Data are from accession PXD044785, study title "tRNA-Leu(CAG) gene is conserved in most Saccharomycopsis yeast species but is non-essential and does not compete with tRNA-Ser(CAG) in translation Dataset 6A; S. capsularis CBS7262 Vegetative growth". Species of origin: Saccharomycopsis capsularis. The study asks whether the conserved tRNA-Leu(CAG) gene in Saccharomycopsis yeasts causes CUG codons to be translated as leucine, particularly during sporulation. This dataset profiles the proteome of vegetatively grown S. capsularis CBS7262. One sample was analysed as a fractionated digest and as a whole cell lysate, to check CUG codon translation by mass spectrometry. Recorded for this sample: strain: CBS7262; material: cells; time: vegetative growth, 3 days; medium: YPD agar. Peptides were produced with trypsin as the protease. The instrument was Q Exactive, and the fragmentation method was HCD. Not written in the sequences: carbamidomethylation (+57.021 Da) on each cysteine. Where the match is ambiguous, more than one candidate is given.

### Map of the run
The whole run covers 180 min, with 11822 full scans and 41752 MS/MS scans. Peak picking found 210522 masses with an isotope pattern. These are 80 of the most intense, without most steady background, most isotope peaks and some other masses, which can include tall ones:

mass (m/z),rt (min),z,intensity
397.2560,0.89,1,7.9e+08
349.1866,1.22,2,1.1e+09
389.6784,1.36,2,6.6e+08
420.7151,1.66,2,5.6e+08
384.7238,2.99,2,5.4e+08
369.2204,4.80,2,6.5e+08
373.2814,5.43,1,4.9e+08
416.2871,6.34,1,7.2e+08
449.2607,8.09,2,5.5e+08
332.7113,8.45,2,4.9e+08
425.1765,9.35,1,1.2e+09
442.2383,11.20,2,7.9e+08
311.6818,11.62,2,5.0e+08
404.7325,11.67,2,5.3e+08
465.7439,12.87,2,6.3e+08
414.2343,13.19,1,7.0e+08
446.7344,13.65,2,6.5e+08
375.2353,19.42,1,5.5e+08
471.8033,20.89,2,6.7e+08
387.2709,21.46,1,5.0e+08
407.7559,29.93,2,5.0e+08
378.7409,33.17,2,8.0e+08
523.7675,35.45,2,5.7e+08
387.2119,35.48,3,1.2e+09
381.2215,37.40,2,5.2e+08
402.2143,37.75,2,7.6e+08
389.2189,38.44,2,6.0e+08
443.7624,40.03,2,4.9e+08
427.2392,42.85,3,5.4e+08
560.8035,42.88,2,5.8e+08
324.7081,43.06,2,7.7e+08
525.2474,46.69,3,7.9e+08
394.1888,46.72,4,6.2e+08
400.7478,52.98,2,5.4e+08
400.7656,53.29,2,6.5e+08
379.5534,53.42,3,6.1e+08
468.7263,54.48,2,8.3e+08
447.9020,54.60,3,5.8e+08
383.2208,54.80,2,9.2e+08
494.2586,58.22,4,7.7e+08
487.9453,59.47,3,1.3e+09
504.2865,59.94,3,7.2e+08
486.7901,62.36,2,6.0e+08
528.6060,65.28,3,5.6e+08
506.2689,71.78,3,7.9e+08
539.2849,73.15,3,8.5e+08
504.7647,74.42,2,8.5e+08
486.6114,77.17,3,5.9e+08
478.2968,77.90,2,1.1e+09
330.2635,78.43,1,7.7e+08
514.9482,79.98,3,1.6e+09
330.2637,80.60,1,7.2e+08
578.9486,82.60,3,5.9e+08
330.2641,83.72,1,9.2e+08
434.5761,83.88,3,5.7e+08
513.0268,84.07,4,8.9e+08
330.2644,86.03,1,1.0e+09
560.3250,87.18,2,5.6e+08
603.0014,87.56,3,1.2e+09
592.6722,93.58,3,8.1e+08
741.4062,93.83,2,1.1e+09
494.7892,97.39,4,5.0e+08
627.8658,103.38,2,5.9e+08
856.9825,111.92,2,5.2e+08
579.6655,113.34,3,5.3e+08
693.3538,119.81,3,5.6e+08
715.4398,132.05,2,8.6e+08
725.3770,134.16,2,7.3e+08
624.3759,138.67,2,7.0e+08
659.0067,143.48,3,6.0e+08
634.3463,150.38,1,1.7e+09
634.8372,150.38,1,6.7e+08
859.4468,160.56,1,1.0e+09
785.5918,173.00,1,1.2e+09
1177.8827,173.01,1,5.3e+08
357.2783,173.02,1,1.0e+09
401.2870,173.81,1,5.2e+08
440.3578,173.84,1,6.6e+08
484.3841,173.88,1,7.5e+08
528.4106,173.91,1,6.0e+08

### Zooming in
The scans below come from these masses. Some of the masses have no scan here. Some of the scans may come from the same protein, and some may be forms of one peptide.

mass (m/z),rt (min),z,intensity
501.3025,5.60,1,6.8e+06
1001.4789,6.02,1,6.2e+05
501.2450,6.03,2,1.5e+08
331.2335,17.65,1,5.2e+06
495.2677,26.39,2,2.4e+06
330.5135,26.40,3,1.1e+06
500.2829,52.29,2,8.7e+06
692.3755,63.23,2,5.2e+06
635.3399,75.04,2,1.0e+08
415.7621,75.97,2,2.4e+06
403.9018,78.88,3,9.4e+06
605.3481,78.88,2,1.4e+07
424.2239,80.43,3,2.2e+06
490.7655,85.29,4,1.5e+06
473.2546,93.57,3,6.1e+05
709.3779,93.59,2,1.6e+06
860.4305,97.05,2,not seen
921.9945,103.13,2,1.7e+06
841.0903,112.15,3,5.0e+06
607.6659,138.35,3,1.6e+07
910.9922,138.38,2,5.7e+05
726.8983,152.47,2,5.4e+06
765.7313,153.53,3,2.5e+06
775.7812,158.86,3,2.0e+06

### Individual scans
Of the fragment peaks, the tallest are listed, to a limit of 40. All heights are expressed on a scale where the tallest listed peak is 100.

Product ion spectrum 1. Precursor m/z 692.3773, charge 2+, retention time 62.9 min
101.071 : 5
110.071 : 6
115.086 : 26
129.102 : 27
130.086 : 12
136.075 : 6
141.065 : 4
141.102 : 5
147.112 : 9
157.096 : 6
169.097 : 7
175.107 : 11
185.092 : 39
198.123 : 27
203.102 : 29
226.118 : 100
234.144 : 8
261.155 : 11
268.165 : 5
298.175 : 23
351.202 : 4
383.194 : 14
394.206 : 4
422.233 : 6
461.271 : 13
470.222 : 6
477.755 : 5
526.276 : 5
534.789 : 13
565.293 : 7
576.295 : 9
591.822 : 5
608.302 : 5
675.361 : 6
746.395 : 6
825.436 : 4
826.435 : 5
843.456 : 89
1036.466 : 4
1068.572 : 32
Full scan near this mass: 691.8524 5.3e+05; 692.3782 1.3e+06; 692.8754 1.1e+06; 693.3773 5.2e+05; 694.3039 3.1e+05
Fragment assignments: 147.112 (y1 +K), 261.155 (y2 +N), 461.271 (y4 +SI), 576.295 (y5 +D), 675.361 (y6 +V), 746.395 (y7 +A), 843.456 (y8 +P), 422.233 (y8^2), 1068.572 (y10 +PQ), 534.789 (y10^2), 203.102 (b2 +TT), 129.102 (y1-H2O), 130.086 (y1-NH3), 825.436 (y8-H2O), 826.435 (y8-NH3), 477.755 (y9-NH3^2), 526.276 (y10-NH3^2), 185.092 (b2-H2O), 298.175 (b3-H2O), 175.107 (a2), 141.102 (internal-PA-CO), 169.097 (internal-PA), 198.123 (internal-PQ-CO), 226.118 (internal-PQ), 268.165 (internal-PAV), 383.194 (internal-PAVD), 394.206 (internal-PQPA), 470.222 (internal-PAVDS), 608.302 (internal-PQPAVD), 101.071 (Q immonium)
Proposed sequence: TTIPQPAVDSINK
Match probability: 99%
Also possible: -
From: Isocitrate dehydrogenase [NAD] subunit 2, mitochondrial (DASC09_009100, A0AAV5QGK1, Saccharomycopsis crataegensis)

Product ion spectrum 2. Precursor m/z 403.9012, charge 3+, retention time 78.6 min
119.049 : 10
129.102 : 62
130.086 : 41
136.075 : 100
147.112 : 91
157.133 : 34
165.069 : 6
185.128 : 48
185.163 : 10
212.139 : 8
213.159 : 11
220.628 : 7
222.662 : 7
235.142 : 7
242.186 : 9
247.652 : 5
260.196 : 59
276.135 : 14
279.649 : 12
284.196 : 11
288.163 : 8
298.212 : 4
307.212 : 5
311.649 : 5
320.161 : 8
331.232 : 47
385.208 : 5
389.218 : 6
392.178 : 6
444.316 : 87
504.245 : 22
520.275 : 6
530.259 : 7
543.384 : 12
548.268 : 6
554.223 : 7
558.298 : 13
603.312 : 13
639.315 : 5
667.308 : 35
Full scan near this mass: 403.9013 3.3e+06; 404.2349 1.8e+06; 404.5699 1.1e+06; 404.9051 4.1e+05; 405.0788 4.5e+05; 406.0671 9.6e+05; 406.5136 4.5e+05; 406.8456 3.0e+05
Fragment assignments: 147.112 (y1 +K), 260.196 (y2 +L), 331.232 (y3 +A), 444.316 (y4 +L), 222.662 (y4^2), 543.384 (y5 +V), 276.135 (b2 +M[Oxidation]K), 389.218 (b3 +L), 504.245 (b4 +D), 667.308 (b5 +Y), 129.102 (y1-H2O), 130.086 (y1-NH3), 242.186 (y2-H2O), 212.139 (b2-CH4SO), 603.312 (b5-CH4SO), 639.315 (a5), 157.133 (internal-LA-CO), 185.128 (internal-LA), 185.163 (internal-VL-CO), 213.159 (internal-VL), 284.196 (internal-VLA), 298.212 (internal-LAL), 392.178 (internal-LDY), 520.275 (internal-KLDY), 136.075 (Y immonium)
Proposed sequence: M[Oxidation]KLDYVLALK
Match probability: 99%
Also possible: -
From: RP21 (DASC09_045360, A0AAV5QR40, Saccharomycopsis crataegensis)

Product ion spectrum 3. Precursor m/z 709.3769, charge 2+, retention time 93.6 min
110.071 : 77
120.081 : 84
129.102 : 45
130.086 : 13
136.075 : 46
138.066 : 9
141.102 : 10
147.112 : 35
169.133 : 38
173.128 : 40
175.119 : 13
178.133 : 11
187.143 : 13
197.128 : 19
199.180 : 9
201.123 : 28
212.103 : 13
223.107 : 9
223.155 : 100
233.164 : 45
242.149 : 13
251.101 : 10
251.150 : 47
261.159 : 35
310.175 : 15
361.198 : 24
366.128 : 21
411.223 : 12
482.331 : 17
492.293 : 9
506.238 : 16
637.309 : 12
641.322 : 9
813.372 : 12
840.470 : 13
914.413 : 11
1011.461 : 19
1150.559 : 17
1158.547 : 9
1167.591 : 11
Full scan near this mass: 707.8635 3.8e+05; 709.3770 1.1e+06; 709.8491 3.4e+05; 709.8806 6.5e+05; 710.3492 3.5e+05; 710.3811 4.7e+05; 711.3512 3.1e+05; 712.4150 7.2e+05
Fragment assignments: 147.112 (y1 +K), 310.175 (y2 +Y), 411.223 (y3 +T), 813.372 (y7), 251.150 (b2 +HI), 492.293 (b4 +QL), 129.102 (y1-H2O), 130.086 (y1-NH3), 361.198 (b3-H2O), 223.155 (a2), 242.149 (internal-IQ), 110.071 (H immonium), 136.075 (Y immonium)
Proposed sequence: HIQLLGDVMTYK
Match probability: 99%
Also possible: -
From: DNA-directed RNA polymerase subunit (DASC09_014310, A0AAV5QHE5, Saccharomycopsis crataegensis)

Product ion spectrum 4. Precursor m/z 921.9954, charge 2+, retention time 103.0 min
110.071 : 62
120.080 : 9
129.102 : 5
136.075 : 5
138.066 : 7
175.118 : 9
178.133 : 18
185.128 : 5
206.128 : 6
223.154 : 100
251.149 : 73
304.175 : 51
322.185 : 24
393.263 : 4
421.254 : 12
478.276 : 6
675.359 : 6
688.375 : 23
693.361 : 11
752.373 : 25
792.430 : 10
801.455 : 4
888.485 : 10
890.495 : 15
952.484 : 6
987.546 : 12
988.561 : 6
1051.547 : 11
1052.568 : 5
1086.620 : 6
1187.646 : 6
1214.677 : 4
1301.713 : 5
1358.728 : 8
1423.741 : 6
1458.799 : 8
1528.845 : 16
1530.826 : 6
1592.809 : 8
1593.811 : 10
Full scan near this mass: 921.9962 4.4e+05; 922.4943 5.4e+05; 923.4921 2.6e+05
Fragment assignments: 175.118 (y1 +R), 752.373 (y6), 952.484 (y8 +SI), 1051.547 (y9 +V), 251.149 (b2 +HI), 322.185 (b3 +A), 421.254 (b4 +V), 478.276 (b5 +G), 693.361 (b7 +SQ), 792.430 (b8 +V), 688.375 (y6-CH4SO), 801.455 (y7-CH4SO), 888.485 (y8-CH4SO), 1086.620 (y10-CH4SO), 1214.677 (y11-CH4SO), 1301.713 (y12-CH4SO), 1358.728 (y13-CH4SO), 1528.845 (y15-CH4SO), 304.175 (b3-H2O), 675.359 (b7-H2O), 223.154 (a2), 185.128 (internal-IA), 110.071 (H immonium), 120.080 (F immonium)
Proposed sequence: HIAVGSQVVSIPSFM[Oxidation]VR
Match probability: 99%
Also possible: -
From: RP21 (DASC09_045360, A0AAV5QR40, Saccharomycopsis crataegensis)

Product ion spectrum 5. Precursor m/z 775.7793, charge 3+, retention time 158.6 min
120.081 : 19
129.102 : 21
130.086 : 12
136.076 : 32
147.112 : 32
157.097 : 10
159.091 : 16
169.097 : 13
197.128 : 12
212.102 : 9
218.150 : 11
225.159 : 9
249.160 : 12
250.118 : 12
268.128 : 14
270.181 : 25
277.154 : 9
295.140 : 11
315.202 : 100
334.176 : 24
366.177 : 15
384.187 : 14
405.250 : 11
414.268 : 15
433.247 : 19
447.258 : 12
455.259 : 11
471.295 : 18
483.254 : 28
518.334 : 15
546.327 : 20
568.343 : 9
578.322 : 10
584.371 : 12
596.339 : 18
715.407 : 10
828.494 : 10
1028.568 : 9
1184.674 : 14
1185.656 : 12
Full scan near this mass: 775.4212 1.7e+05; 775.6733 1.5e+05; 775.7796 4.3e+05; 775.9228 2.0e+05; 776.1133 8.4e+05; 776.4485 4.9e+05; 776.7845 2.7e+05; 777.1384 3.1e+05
Fragment assignments: 147.112 (y1 +K), 218.150 (y2 +A), 315.202 (y3 +P), 414.268 (y4 +V), 471.295 (y5 +G), 584.371 (y6 +L), 715.407 (y7 +M), 828.494 (y8 +L), 1184.674 (y12), 157.097 (b2 +VG), 270.181 (b3 +L), 433.247 (b4 +Y), 546.327 (b5 +I), 1028.568 (b11), 130.086 (y1-NH3), 129.102 (a2), 405.250 (a4), 518.334 (a5), 169.097 (internal-PA), 197.128 (internal-VP), 212.102 (internal-PGG), 249.160 (internal-LY-CO), 277.154 (internal-LY), 334.176 (internal-GLY), 384.187 (internal-PGGTA), 447.258 (internal-GLYI), 483.254 (internal-PGGTAV), 136.076 (Y immonium)
Proposed sequence: VGLYIPGGTAVLPSTALMLGVPAK
Match probability: 99%
Also possible: -
From: Histidine biosynthesis trifunctional protein (DASC09_061790, A0AAV5QXK7, Saccharomycopsis crataegensis)

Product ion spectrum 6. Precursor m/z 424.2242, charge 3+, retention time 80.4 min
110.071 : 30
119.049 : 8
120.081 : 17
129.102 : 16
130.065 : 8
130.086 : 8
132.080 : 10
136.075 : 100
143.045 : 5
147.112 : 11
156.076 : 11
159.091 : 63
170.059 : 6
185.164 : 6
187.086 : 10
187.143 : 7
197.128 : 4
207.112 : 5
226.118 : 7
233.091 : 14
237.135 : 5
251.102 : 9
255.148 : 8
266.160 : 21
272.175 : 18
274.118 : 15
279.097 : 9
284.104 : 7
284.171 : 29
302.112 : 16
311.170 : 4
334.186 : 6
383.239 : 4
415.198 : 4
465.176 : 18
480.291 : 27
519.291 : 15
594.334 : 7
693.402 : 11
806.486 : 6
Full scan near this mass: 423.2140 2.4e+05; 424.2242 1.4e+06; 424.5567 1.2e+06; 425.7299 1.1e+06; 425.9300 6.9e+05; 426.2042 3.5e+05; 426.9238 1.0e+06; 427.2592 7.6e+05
Fragment assignments: 147.112 (y1 +K), 284.171 (y2 +H), 383.239 (y3 +V), 480.291 (y4 +P), 594.334 (y5 +N), 693.402 (y6 +V), 806.486 (y7 +I), 279.097 (b2 +YN[Deamidated]), 465.176 (b3 +W), 129.102 (y1-H2O), 130.086 (y1-NH3), 266.160 (y2-H2O), 251.102 (a2), 197.128 (internal-PV), 237.135 (internal-VH), 274.118 (internal-N[Deamidated]W-CO), 302.112 (internal-N[Deamidated]W), 311.170 (internal-VNP), 334.186 (internal-PVH), 415.198 (internal-N[Deamidated]WI), 110.071 (H immonium), 136.075 (Y immonium), 159.091 (W immonium)
Proposed sequence: YN[Deamidated]WIVNPVHK
Match probability: 95%
Also possible: -
From: Ribosomal protein L15 (DASC09_018760, A0AAV5QIP2, Saccharomycopsis crataegensis)

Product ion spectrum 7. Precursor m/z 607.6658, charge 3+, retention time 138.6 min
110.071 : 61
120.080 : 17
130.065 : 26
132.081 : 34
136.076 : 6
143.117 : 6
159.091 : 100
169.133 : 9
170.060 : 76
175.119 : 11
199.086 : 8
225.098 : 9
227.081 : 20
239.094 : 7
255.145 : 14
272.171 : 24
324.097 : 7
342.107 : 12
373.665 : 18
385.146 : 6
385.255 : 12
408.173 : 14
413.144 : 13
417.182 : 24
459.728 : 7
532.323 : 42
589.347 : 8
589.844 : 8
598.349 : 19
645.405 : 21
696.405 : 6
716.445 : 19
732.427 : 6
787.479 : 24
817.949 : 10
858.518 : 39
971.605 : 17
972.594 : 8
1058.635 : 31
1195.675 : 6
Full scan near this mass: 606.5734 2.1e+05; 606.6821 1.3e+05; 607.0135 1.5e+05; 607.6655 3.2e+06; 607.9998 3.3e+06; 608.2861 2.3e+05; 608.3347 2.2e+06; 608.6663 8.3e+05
Fragment assignments: 175.119 (y1 +R), 272.171 (y2 +P), 385.255 (y3 +L), 532.323 (y4 +F), 645.405 (y5 +L), 716.445 (y6 +A), 787.479 (y7 +A), 858.518 (y8 +A), 971.605 (y9 +I), 1058.635 (y10 +S), 598.349 (y11^2 +H), 696.405 (y13^2 +PV), 817.949 (y16^2 +GDA), 255.145 (y2-NH3), 589.347 (y11-H2O^2), 225.098 (internal-HS), 110.071 (H immonium), 120.080 (F immonium), 159.091 (W immonium), 589.844 (y11-H2O^2 M+1)
Proposed sequence: WGDAPVHSIAAALFLPR
Match probability: 99%
Also possible: -
From: Alpha-1,2-mannosyltransferase (DASC09_046220, A0AAV5QSB1, Saccharomycopsis crataegensis)

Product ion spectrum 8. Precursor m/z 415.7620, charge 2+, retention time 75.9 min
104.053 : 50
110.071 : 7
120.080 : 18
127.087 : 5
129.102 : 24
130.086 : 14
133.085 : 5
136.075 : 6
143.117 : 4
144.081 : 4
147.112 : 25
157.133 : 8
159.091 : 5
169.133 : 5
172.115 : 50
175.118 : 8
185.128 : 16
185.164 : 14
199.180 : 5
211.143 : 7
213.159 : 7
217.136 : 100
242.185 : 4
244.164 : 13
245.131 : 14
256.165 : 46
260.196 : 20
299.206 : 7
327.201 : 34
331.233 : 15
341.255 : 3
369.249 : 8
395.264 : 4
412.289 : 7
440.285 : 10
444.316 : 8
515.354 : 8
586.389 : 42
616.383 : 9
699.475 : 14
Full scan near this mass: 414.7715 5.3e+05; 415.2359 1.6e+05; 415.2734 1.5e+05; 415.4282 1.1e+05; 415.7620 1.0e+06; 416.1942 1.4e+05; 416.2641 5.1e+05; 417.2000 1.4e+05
Fragment assignments: 147.112 (y1 +K), 260.196 (y2 +L), 331.233 (y3 +A), 444.316 (y4 +I), 515.354 (y5 +A), 586.389 (y6 +A), 699.475 (y7 +L), 245.131 (b2 +ML), 129.102 (y1-H2O), 130.086 (y1-NH3), 242.185 (y2-H2O), 217.136 (a2), 157.133 (internal-LA-CO), 185.128 (internal-LA), 256.165 (internal-LAA), 327.201 (internal-AAIA), 369.249 (internal-LAAI), 104.053 (M immonium)
Proposed sequence: MLAAIALK
Match probability: 99%
Also possible: -
From: Importin-95 (DASC09_048390, A0AAV5QSR0, Saccharomycopsis crataegensis)

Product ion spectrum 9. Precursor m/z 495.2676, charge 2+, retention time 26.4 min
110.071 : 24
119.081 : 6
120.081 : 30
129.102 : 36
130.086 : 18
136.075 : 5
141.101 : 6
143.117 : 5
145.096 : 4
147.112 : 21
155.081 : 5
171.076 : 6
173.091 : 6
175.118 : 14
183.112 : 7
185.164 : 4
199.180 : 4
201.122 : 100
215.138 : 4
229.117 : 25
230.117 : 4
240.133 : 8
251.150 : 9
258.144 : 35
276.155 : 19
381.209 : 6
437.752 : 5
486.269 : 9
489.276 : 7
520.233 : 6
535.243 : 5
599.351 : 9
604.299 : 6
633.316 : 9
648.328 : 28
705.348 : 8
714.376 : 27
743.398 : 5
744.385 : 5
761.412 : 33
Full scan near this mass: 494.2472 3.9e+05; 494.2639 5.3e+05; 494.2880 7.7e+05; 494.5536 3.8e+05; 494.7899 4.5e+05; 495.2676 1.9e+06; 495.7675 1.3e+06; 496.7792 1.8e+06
Fragment assignments: 147.112 (y1 +K), 276.155 (y2 +E), 648.328 (y5 +TRD), 761.412 (y6 +L), 381.209 (y6^2), 437.752 (y7^2 +L), 229.117 (b2 +DL), 599.351 (b5 +LTR), 714.376 (b6 +D), 129.102 (y1-H2O), 130.086 (y1-NH3), 258.144 (y2-H2O), 743.398 (y6-H2O), 744.385 (y6-NH3), 201.122 (a2), 215.138 (internal-LT), 486.269 (internal-LTRD)
Proposed sequence: DLLTRDEK
Match probability: 99%
Also possible: -
From: RP21 (DASC09_045360, A0AAV5QR40, Saccharomycopsis crataegensis)

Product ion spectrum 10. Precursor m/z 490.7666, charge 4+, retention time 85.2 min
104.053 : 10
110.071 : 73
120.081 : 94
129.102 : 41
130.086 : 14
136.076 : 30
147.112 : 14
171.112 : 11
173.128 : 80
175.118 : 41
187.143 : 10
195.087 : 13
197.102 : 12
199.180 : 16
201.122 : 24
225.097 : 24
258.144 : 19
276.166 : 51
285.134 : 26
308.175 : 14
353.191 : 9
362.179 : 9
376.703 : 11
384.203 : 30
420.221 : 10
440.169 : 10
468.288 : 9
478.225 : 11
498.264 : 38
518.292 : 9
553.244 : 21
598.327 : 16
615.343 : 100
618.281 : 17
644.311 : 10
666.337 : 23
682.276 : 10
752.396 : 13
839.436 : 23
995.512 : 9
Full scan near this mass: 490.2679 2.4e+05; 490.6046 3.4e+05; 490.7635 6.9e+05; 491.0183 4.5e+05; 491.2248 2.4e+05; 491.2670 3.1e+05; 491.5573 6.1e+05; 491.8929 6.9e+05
Fragment assignments: 175.118 (y1 +R), 518.292 (y4 +TLE), 615.343 (y5 +P), 308.175 (y5^2), 752.396 (y6 +H), 376.703 (y6^2), 839.436 (y7 +S), 420.221 (y7^2), 995.512 (y9 +GV), 498.264 (y9^2), 598.327 (y11^2 +SL), 440.169 (b4), 553.244 (b5 +L), 666.337 (b6 +L), 171.112 (internal-GL), 173.128 (internal-SL-CO), 195.087 (internal-HG), 197.102 (internal-SH-CO), 201.122 (internal-SL), 225.097 (internal-SH), 258.144 (internal-SLG), 104.053 (M immonium), 110.071 (H immonium)
Proposed sequence: MNHGLLVSLGVSHPTLER
Match probability: 99%
Also possible: -
From: Mevalonate kinase (DASC09_013250, A0AAV5QGD8, Saccharomycopsis crataegensis)

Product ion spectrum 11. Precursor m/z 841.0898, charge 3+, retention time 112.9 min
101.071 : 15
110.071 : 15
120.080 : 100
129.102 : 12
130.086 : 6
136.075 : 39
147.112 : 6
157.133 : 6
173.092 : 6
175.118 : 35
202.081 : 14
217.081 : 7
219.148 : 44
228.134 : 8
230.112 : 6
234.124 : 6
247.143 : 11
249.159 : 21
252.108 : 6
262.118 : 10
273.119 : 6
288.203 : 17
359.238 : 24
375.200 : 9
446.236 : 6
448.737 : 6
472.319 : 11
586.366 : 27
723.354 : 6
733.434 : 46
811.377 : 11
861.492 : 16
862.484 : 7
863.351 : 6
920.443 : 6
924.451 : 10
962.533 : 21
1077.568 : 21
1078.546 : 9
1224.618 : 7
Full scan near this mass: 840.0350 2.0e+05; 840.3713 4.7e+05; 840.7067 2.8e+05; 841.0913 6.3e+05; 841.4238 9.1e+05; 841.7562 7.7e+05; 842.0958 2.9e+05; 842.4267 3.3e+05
Fragment assignments: no assignments
Proposed sequence: unidentified

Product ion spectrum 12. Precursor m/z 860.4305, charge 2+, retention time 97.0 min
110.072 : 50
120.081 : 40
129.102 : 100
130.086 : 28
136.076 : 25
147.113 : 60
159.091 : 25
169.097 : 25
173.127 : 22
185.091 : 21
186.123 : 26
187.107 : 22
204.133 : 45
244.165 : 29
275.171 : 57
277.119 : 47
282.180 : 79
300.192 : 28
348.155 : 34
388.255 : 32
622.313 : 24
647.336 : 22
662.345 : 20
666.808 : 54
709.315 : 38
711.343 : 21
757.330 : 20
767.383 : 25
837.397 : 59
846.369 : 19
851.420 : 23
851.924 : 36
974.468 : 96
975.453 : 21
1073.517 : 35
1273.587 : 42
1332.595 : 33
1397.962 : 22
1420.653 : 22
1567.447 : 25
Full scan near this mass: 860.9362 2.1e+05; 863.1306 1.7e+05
Fragment assignments: 147.113 (y1 +K), 204.133 (y2 +G), 275.171 (y3 +A), 388.255 (y4 +I), 622.313 (y6 +PD[Cation:Na]), 837.397 (y9 +GSA), 974.468 (y10 +H), 1073.517 (y11 +V), 1273.587 (y13 +EA), 1420.653 (y14 +F), 767.383 (y15^2 +I), 187.107 (b2 +VS), 300.192 (b3 +I), 647.336 (b6 +FEA), 1332.595 (b13), 666.808 (b13^2), 129.102 (y1-H2O), 130.086 (y1-NH3), 186.123 (y2-H2O), 169.097 (b2-H2O), 282.180 (b3-H2O), 851.420 (precursor-H2O^2), 851.924 (precursor-NH3^2), 277.119 (internal-FE), 348.155 (internal-FEA), 110.072 (H immonium), 120.081 (F immonium)
Proposed sequence: VSIFEAVHGSAPDIAGK with a sodium ion in place of a proton (+21.982 Da); the site is not settled
Match probability: 90%
Also possible: -
From: Isocitrate dehydrogenase [NAD] subunit 2, mitochondrial (DASC09_009100, A0AAV5QGK1, Saccharomycopsis crataegensis)

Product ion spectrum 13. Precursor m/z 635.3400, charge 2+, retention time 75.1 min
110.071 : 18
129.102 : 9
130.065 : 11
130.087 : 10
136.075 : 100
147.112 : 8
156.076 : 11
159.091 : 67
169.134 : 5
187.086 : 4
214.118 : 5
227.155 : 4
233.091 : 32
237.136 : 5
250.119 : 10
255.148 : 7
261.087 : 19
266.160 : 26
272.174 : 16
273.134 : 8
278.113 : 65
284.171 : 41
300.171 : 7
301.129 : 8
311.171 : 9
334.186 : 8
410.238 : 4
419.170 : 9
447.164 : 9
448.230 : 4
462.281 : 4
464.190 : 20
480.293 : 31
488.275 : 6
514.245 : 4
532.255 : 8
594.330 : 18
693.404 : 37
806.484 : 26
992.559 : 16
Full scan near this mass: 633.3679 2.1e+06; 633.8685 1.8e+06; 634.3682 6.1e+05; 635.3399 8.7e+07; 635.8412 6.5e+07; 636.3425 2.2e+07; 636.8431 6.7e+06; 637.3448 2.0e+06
Relative to scan 6, this peptide measures about 0.99 Da lighter. The peaks in common include that scan's y1, y2, y4, y5, y6 and y7. Moved by the same mass: that scan's b2 to 278.113, b3 to 464.190.
Fragment assignments: 147.112 (y1 +K), 284.171 (y2 +H), 480.293 (y4 +PV), 594.330 (y5 +N), 693.404 (y6 +V), 806.484 (y7 +I), 992.559 (y8 +W), 278.113 (b2 +YN), 464.190 (b3 +W), 129.102 (y1-H2O), 130.087 (y1-NH3), 266.160 (y2-H2O), 462.281 (y4-H2O), 488.275 (y8-NH3^2), 261.087 (b2-NH3), 447.164 (b3-NH3), 250.119 (a2), 214.118 (internal-VN), 237.136 (internal-VH), 272.174 (internal-WI-CO), 273.134 (internal-NW-CO), 300.171 (internal-WI), 301.129 (internal-NW), 311.171 (internal-VNP), 334.186 (internal-PVH), 410.238 (internal-VNPV), 448.230 (internal-NPVH), 110.071 (H immonium), 136.075 (Y immonium), 159.091 (W immonium)
Proposed sequence: YNWIVNPVHK
Match probability: 99%
Also possible: -
From: Ribosomal protein L15 (DASC09_018760, A0AAV5QIP2, Saccharomycopsis crataegensis)

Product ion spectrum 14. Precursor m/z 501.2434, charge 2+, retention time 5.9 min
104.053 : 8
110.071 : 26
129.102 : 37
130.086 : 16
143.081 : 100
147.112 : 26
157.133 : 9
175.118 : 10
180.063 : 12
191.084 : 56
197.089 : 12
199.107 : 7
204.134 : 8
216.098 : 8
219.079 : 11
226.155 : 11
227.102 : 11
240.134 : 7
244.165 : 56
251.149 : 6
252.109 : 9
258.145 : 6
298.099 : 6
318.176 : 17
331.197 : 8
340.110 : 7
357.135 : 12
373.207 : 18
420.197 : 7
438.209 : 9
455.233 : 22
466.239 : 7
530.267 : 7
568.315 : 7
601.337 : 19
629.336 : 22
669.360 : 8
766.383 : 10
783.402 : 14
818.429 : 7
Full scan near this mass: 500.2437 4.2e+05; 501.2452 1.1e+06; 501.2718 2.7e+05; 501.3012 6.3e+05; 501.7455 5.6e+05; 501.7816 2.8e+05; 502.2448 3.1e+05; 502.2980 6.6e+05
Fragment assignments: 147.112 (y1 +K), 204.134 (y2 +G), 318.176 (y3 +N), 455.233 (y4 +H), 568.315 (y5 +I), 669.360 (y6 +T), 783.402 (y7 +N), 219.079 (b2 +SM), 129.102 (y1-H2O), 130.086 (y1-NH3), 438.209 (y4-NH3), 766.383 (y7-NH3), 191.084 (a2), 466.239 (internal-NTIH), 104.053 (M immonium), 110.071 (H immonium)
Proposed sequence: SMNTIHNGK
Match probability: 99%
Also possible: -
From: rRNA-processing protein (DASC09_052620, A0AAV5QTN2, Saccharomycopsis crataegensis)

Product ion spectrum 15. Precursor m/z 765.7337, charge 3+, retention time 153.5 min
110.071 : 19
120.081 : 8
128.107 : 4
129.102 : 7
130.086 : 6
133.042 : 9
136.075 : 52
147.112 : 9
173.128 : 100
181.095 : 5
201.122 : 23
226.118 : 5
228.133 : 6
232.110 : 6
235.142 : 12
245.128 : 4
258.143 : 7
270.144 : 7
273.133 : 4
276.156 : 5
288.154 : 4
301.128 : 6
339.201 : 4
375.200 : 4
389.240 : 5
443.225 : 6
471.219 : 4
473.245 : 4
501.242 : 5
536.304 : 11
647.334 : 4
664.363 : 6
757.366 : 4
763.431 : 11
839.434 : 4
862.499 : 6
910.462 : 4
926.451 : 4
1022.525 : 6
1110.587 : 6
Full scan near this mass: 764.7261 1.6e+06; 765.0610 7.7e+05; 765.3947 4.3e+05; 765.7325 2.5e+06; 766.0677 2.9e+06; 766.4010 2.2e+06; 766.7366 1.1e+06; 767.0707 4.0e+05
Fragment assignments: no assignments
Proposed sequence: none found

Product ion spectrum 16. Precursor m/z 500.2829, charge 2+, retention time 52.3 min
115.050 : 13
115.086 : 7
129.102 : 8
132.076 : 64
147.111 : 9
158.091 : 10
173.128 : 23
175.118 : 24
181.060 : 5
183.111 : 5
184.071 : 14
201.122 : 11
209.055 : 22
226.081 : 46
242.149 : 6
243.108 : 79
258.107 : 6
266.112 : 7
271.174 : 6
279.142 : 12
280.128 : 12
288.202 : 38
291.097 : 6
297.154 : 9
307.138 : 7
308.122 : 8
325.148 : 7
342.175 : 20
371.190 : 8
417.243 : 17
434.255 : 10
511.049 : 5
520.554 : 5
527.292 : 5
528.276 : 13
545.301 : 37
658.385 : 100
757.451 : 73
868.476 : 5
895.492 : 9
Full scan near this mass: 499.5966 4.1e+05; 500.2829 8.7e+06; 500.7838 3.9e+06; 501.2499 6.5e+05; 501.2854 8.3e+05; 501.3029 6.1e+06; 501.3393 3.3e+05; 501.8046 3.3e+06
Fragment assignments: 175.118 (y1 +R), 288.202 (y2 +L), 417.243 (y3 +E), 545.301 (y4 +Q), 658.385 (y5 +L), 757.451 (y6 +V), 243.108 (b2 +NQ), 342.175 (b3 +V), 158.091 (y1-NH3), 271.174 (y2-NH3), 527.292 (y4-H2O), 528.276 (y4-NH3), 434.255 (y7-H2O^2), 226.081 (b2-NH3), 325.148 (b3-NH3), 242.149 (internal-LQ), 258.107 (internal-QE), 371.190 (internal-LQE)
Proposed sequence: NQVLQELR
Match probability: 99%
Also possible: -
From: Ribosome assembly factor mrt4 (DASC09_001280, A0AAV5QF32, Saccharomycopsis crataegensis)

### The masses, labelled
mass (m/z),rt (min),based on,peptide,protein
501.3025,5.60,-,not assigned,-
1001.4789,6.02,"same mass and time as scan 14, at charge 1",SMNTIHNGK,rRNA-processing protein (A0AAV5QTN2)
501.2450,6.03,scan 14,SMNTIHNGK,rRNA-processing protein (A0AAV5QTN2)
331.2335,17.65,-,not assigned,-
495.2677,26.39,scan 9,DLLTRDEK,RP21 (A0AAV5QR40)
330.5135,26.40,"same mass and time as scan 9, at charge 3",DLLTRDEK,RP21 (A0AAV5QR40)
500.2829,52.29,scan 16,NQVLQELR,Ribosome assembly factor mrt4 (A0AAV5QF32)
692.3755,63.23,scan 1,TTIPQPAVDSINK,"Isocitrate dehydrogenase [NAD] subunit 2, mitochondrial (A0AAV5QGK1)"
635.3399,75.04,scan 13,YNWIVNPVHK,Ribosomal protein L15 (A0AAV5QIP2)
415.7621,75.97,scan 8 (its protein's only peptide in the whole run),MLAAIALK,Importin-95 (A0AAV5QSR0) (rests on one peptide)
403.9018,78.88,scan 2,M[Oxidation]KLDYVLALK,RP21 (A0AAV5QR40)
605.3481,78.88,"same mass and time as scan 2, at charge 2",M[Oxidation]KLDYVLALK,RP21 (A0AAV5QR40)
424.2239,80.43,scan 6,YN[Deamidated]WIVNPVHK,Ribosomal protein L15 (A0AAV5QIP2)
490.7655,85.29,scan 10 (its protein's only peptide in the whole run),MNHGLLVSLGVSHPTLER,Mevalonate kinase (A0AAV5QGD8) (rests on one peptide)
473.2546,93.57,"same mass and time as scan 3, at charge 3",HIQLLGDVMTYK,DNA-directed RNA polymerase subunit (A0AAV5QHE5)
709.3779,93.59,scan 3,HIQLLGDVMTYK,DNA-directed RNA polymerase subunit (A0AAV5QHE5)
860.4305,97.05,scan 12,"VSIFEAVHGSAPDIAGK plus a sodium ion in place of a proton (+21.982 Da), site not determined","Isocitrate dehydrogenase [NAD] subunit 2, mitochondrial (A0AAV5QGK1)"
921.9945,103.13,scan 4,HIAVGSQVVSIPSFM[Oxidation]VR,RP21 (A0AAV5QR40)
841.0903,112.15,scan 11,not assigned,-
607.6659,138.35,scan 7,WGDAPVHSIAAALFLPR,"Alpha-1,2-mannosyltransferase (A0AAV5QSB1)"
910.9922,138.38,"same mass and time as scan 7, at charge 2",WGDAPVHSIAAALFLPR,"Alpha-1,2-mannosyltransferase (A0AAV5QSB1)"
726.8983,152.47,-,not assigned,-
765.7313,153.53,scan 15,not assigned,-
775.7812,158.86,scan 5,VGLYIPGGTAVLPSTALMLGVPAK,Histidine biosynthesis trifunctional protein (A0AAV5QXK7)

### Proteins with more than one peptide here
- Scans 1 and 12: 2 peptides of Isocitrate dehydrogenase [NAD] subunit 2, mitochondrial (DASC09_009100, A0AAV5QGK1, Saccharomycopsis crataegensis). These scans cover residues 80-92 and 286-302 of its 366 residues.
- Scans 2, 4 and 9: 3 peptides of RP21 (DASC09_045360, A0AAV5QR40, Saccharomycopsis crataegensis). These scans cover residues 58-65, 91-100 and 133-149 of its 187 residues.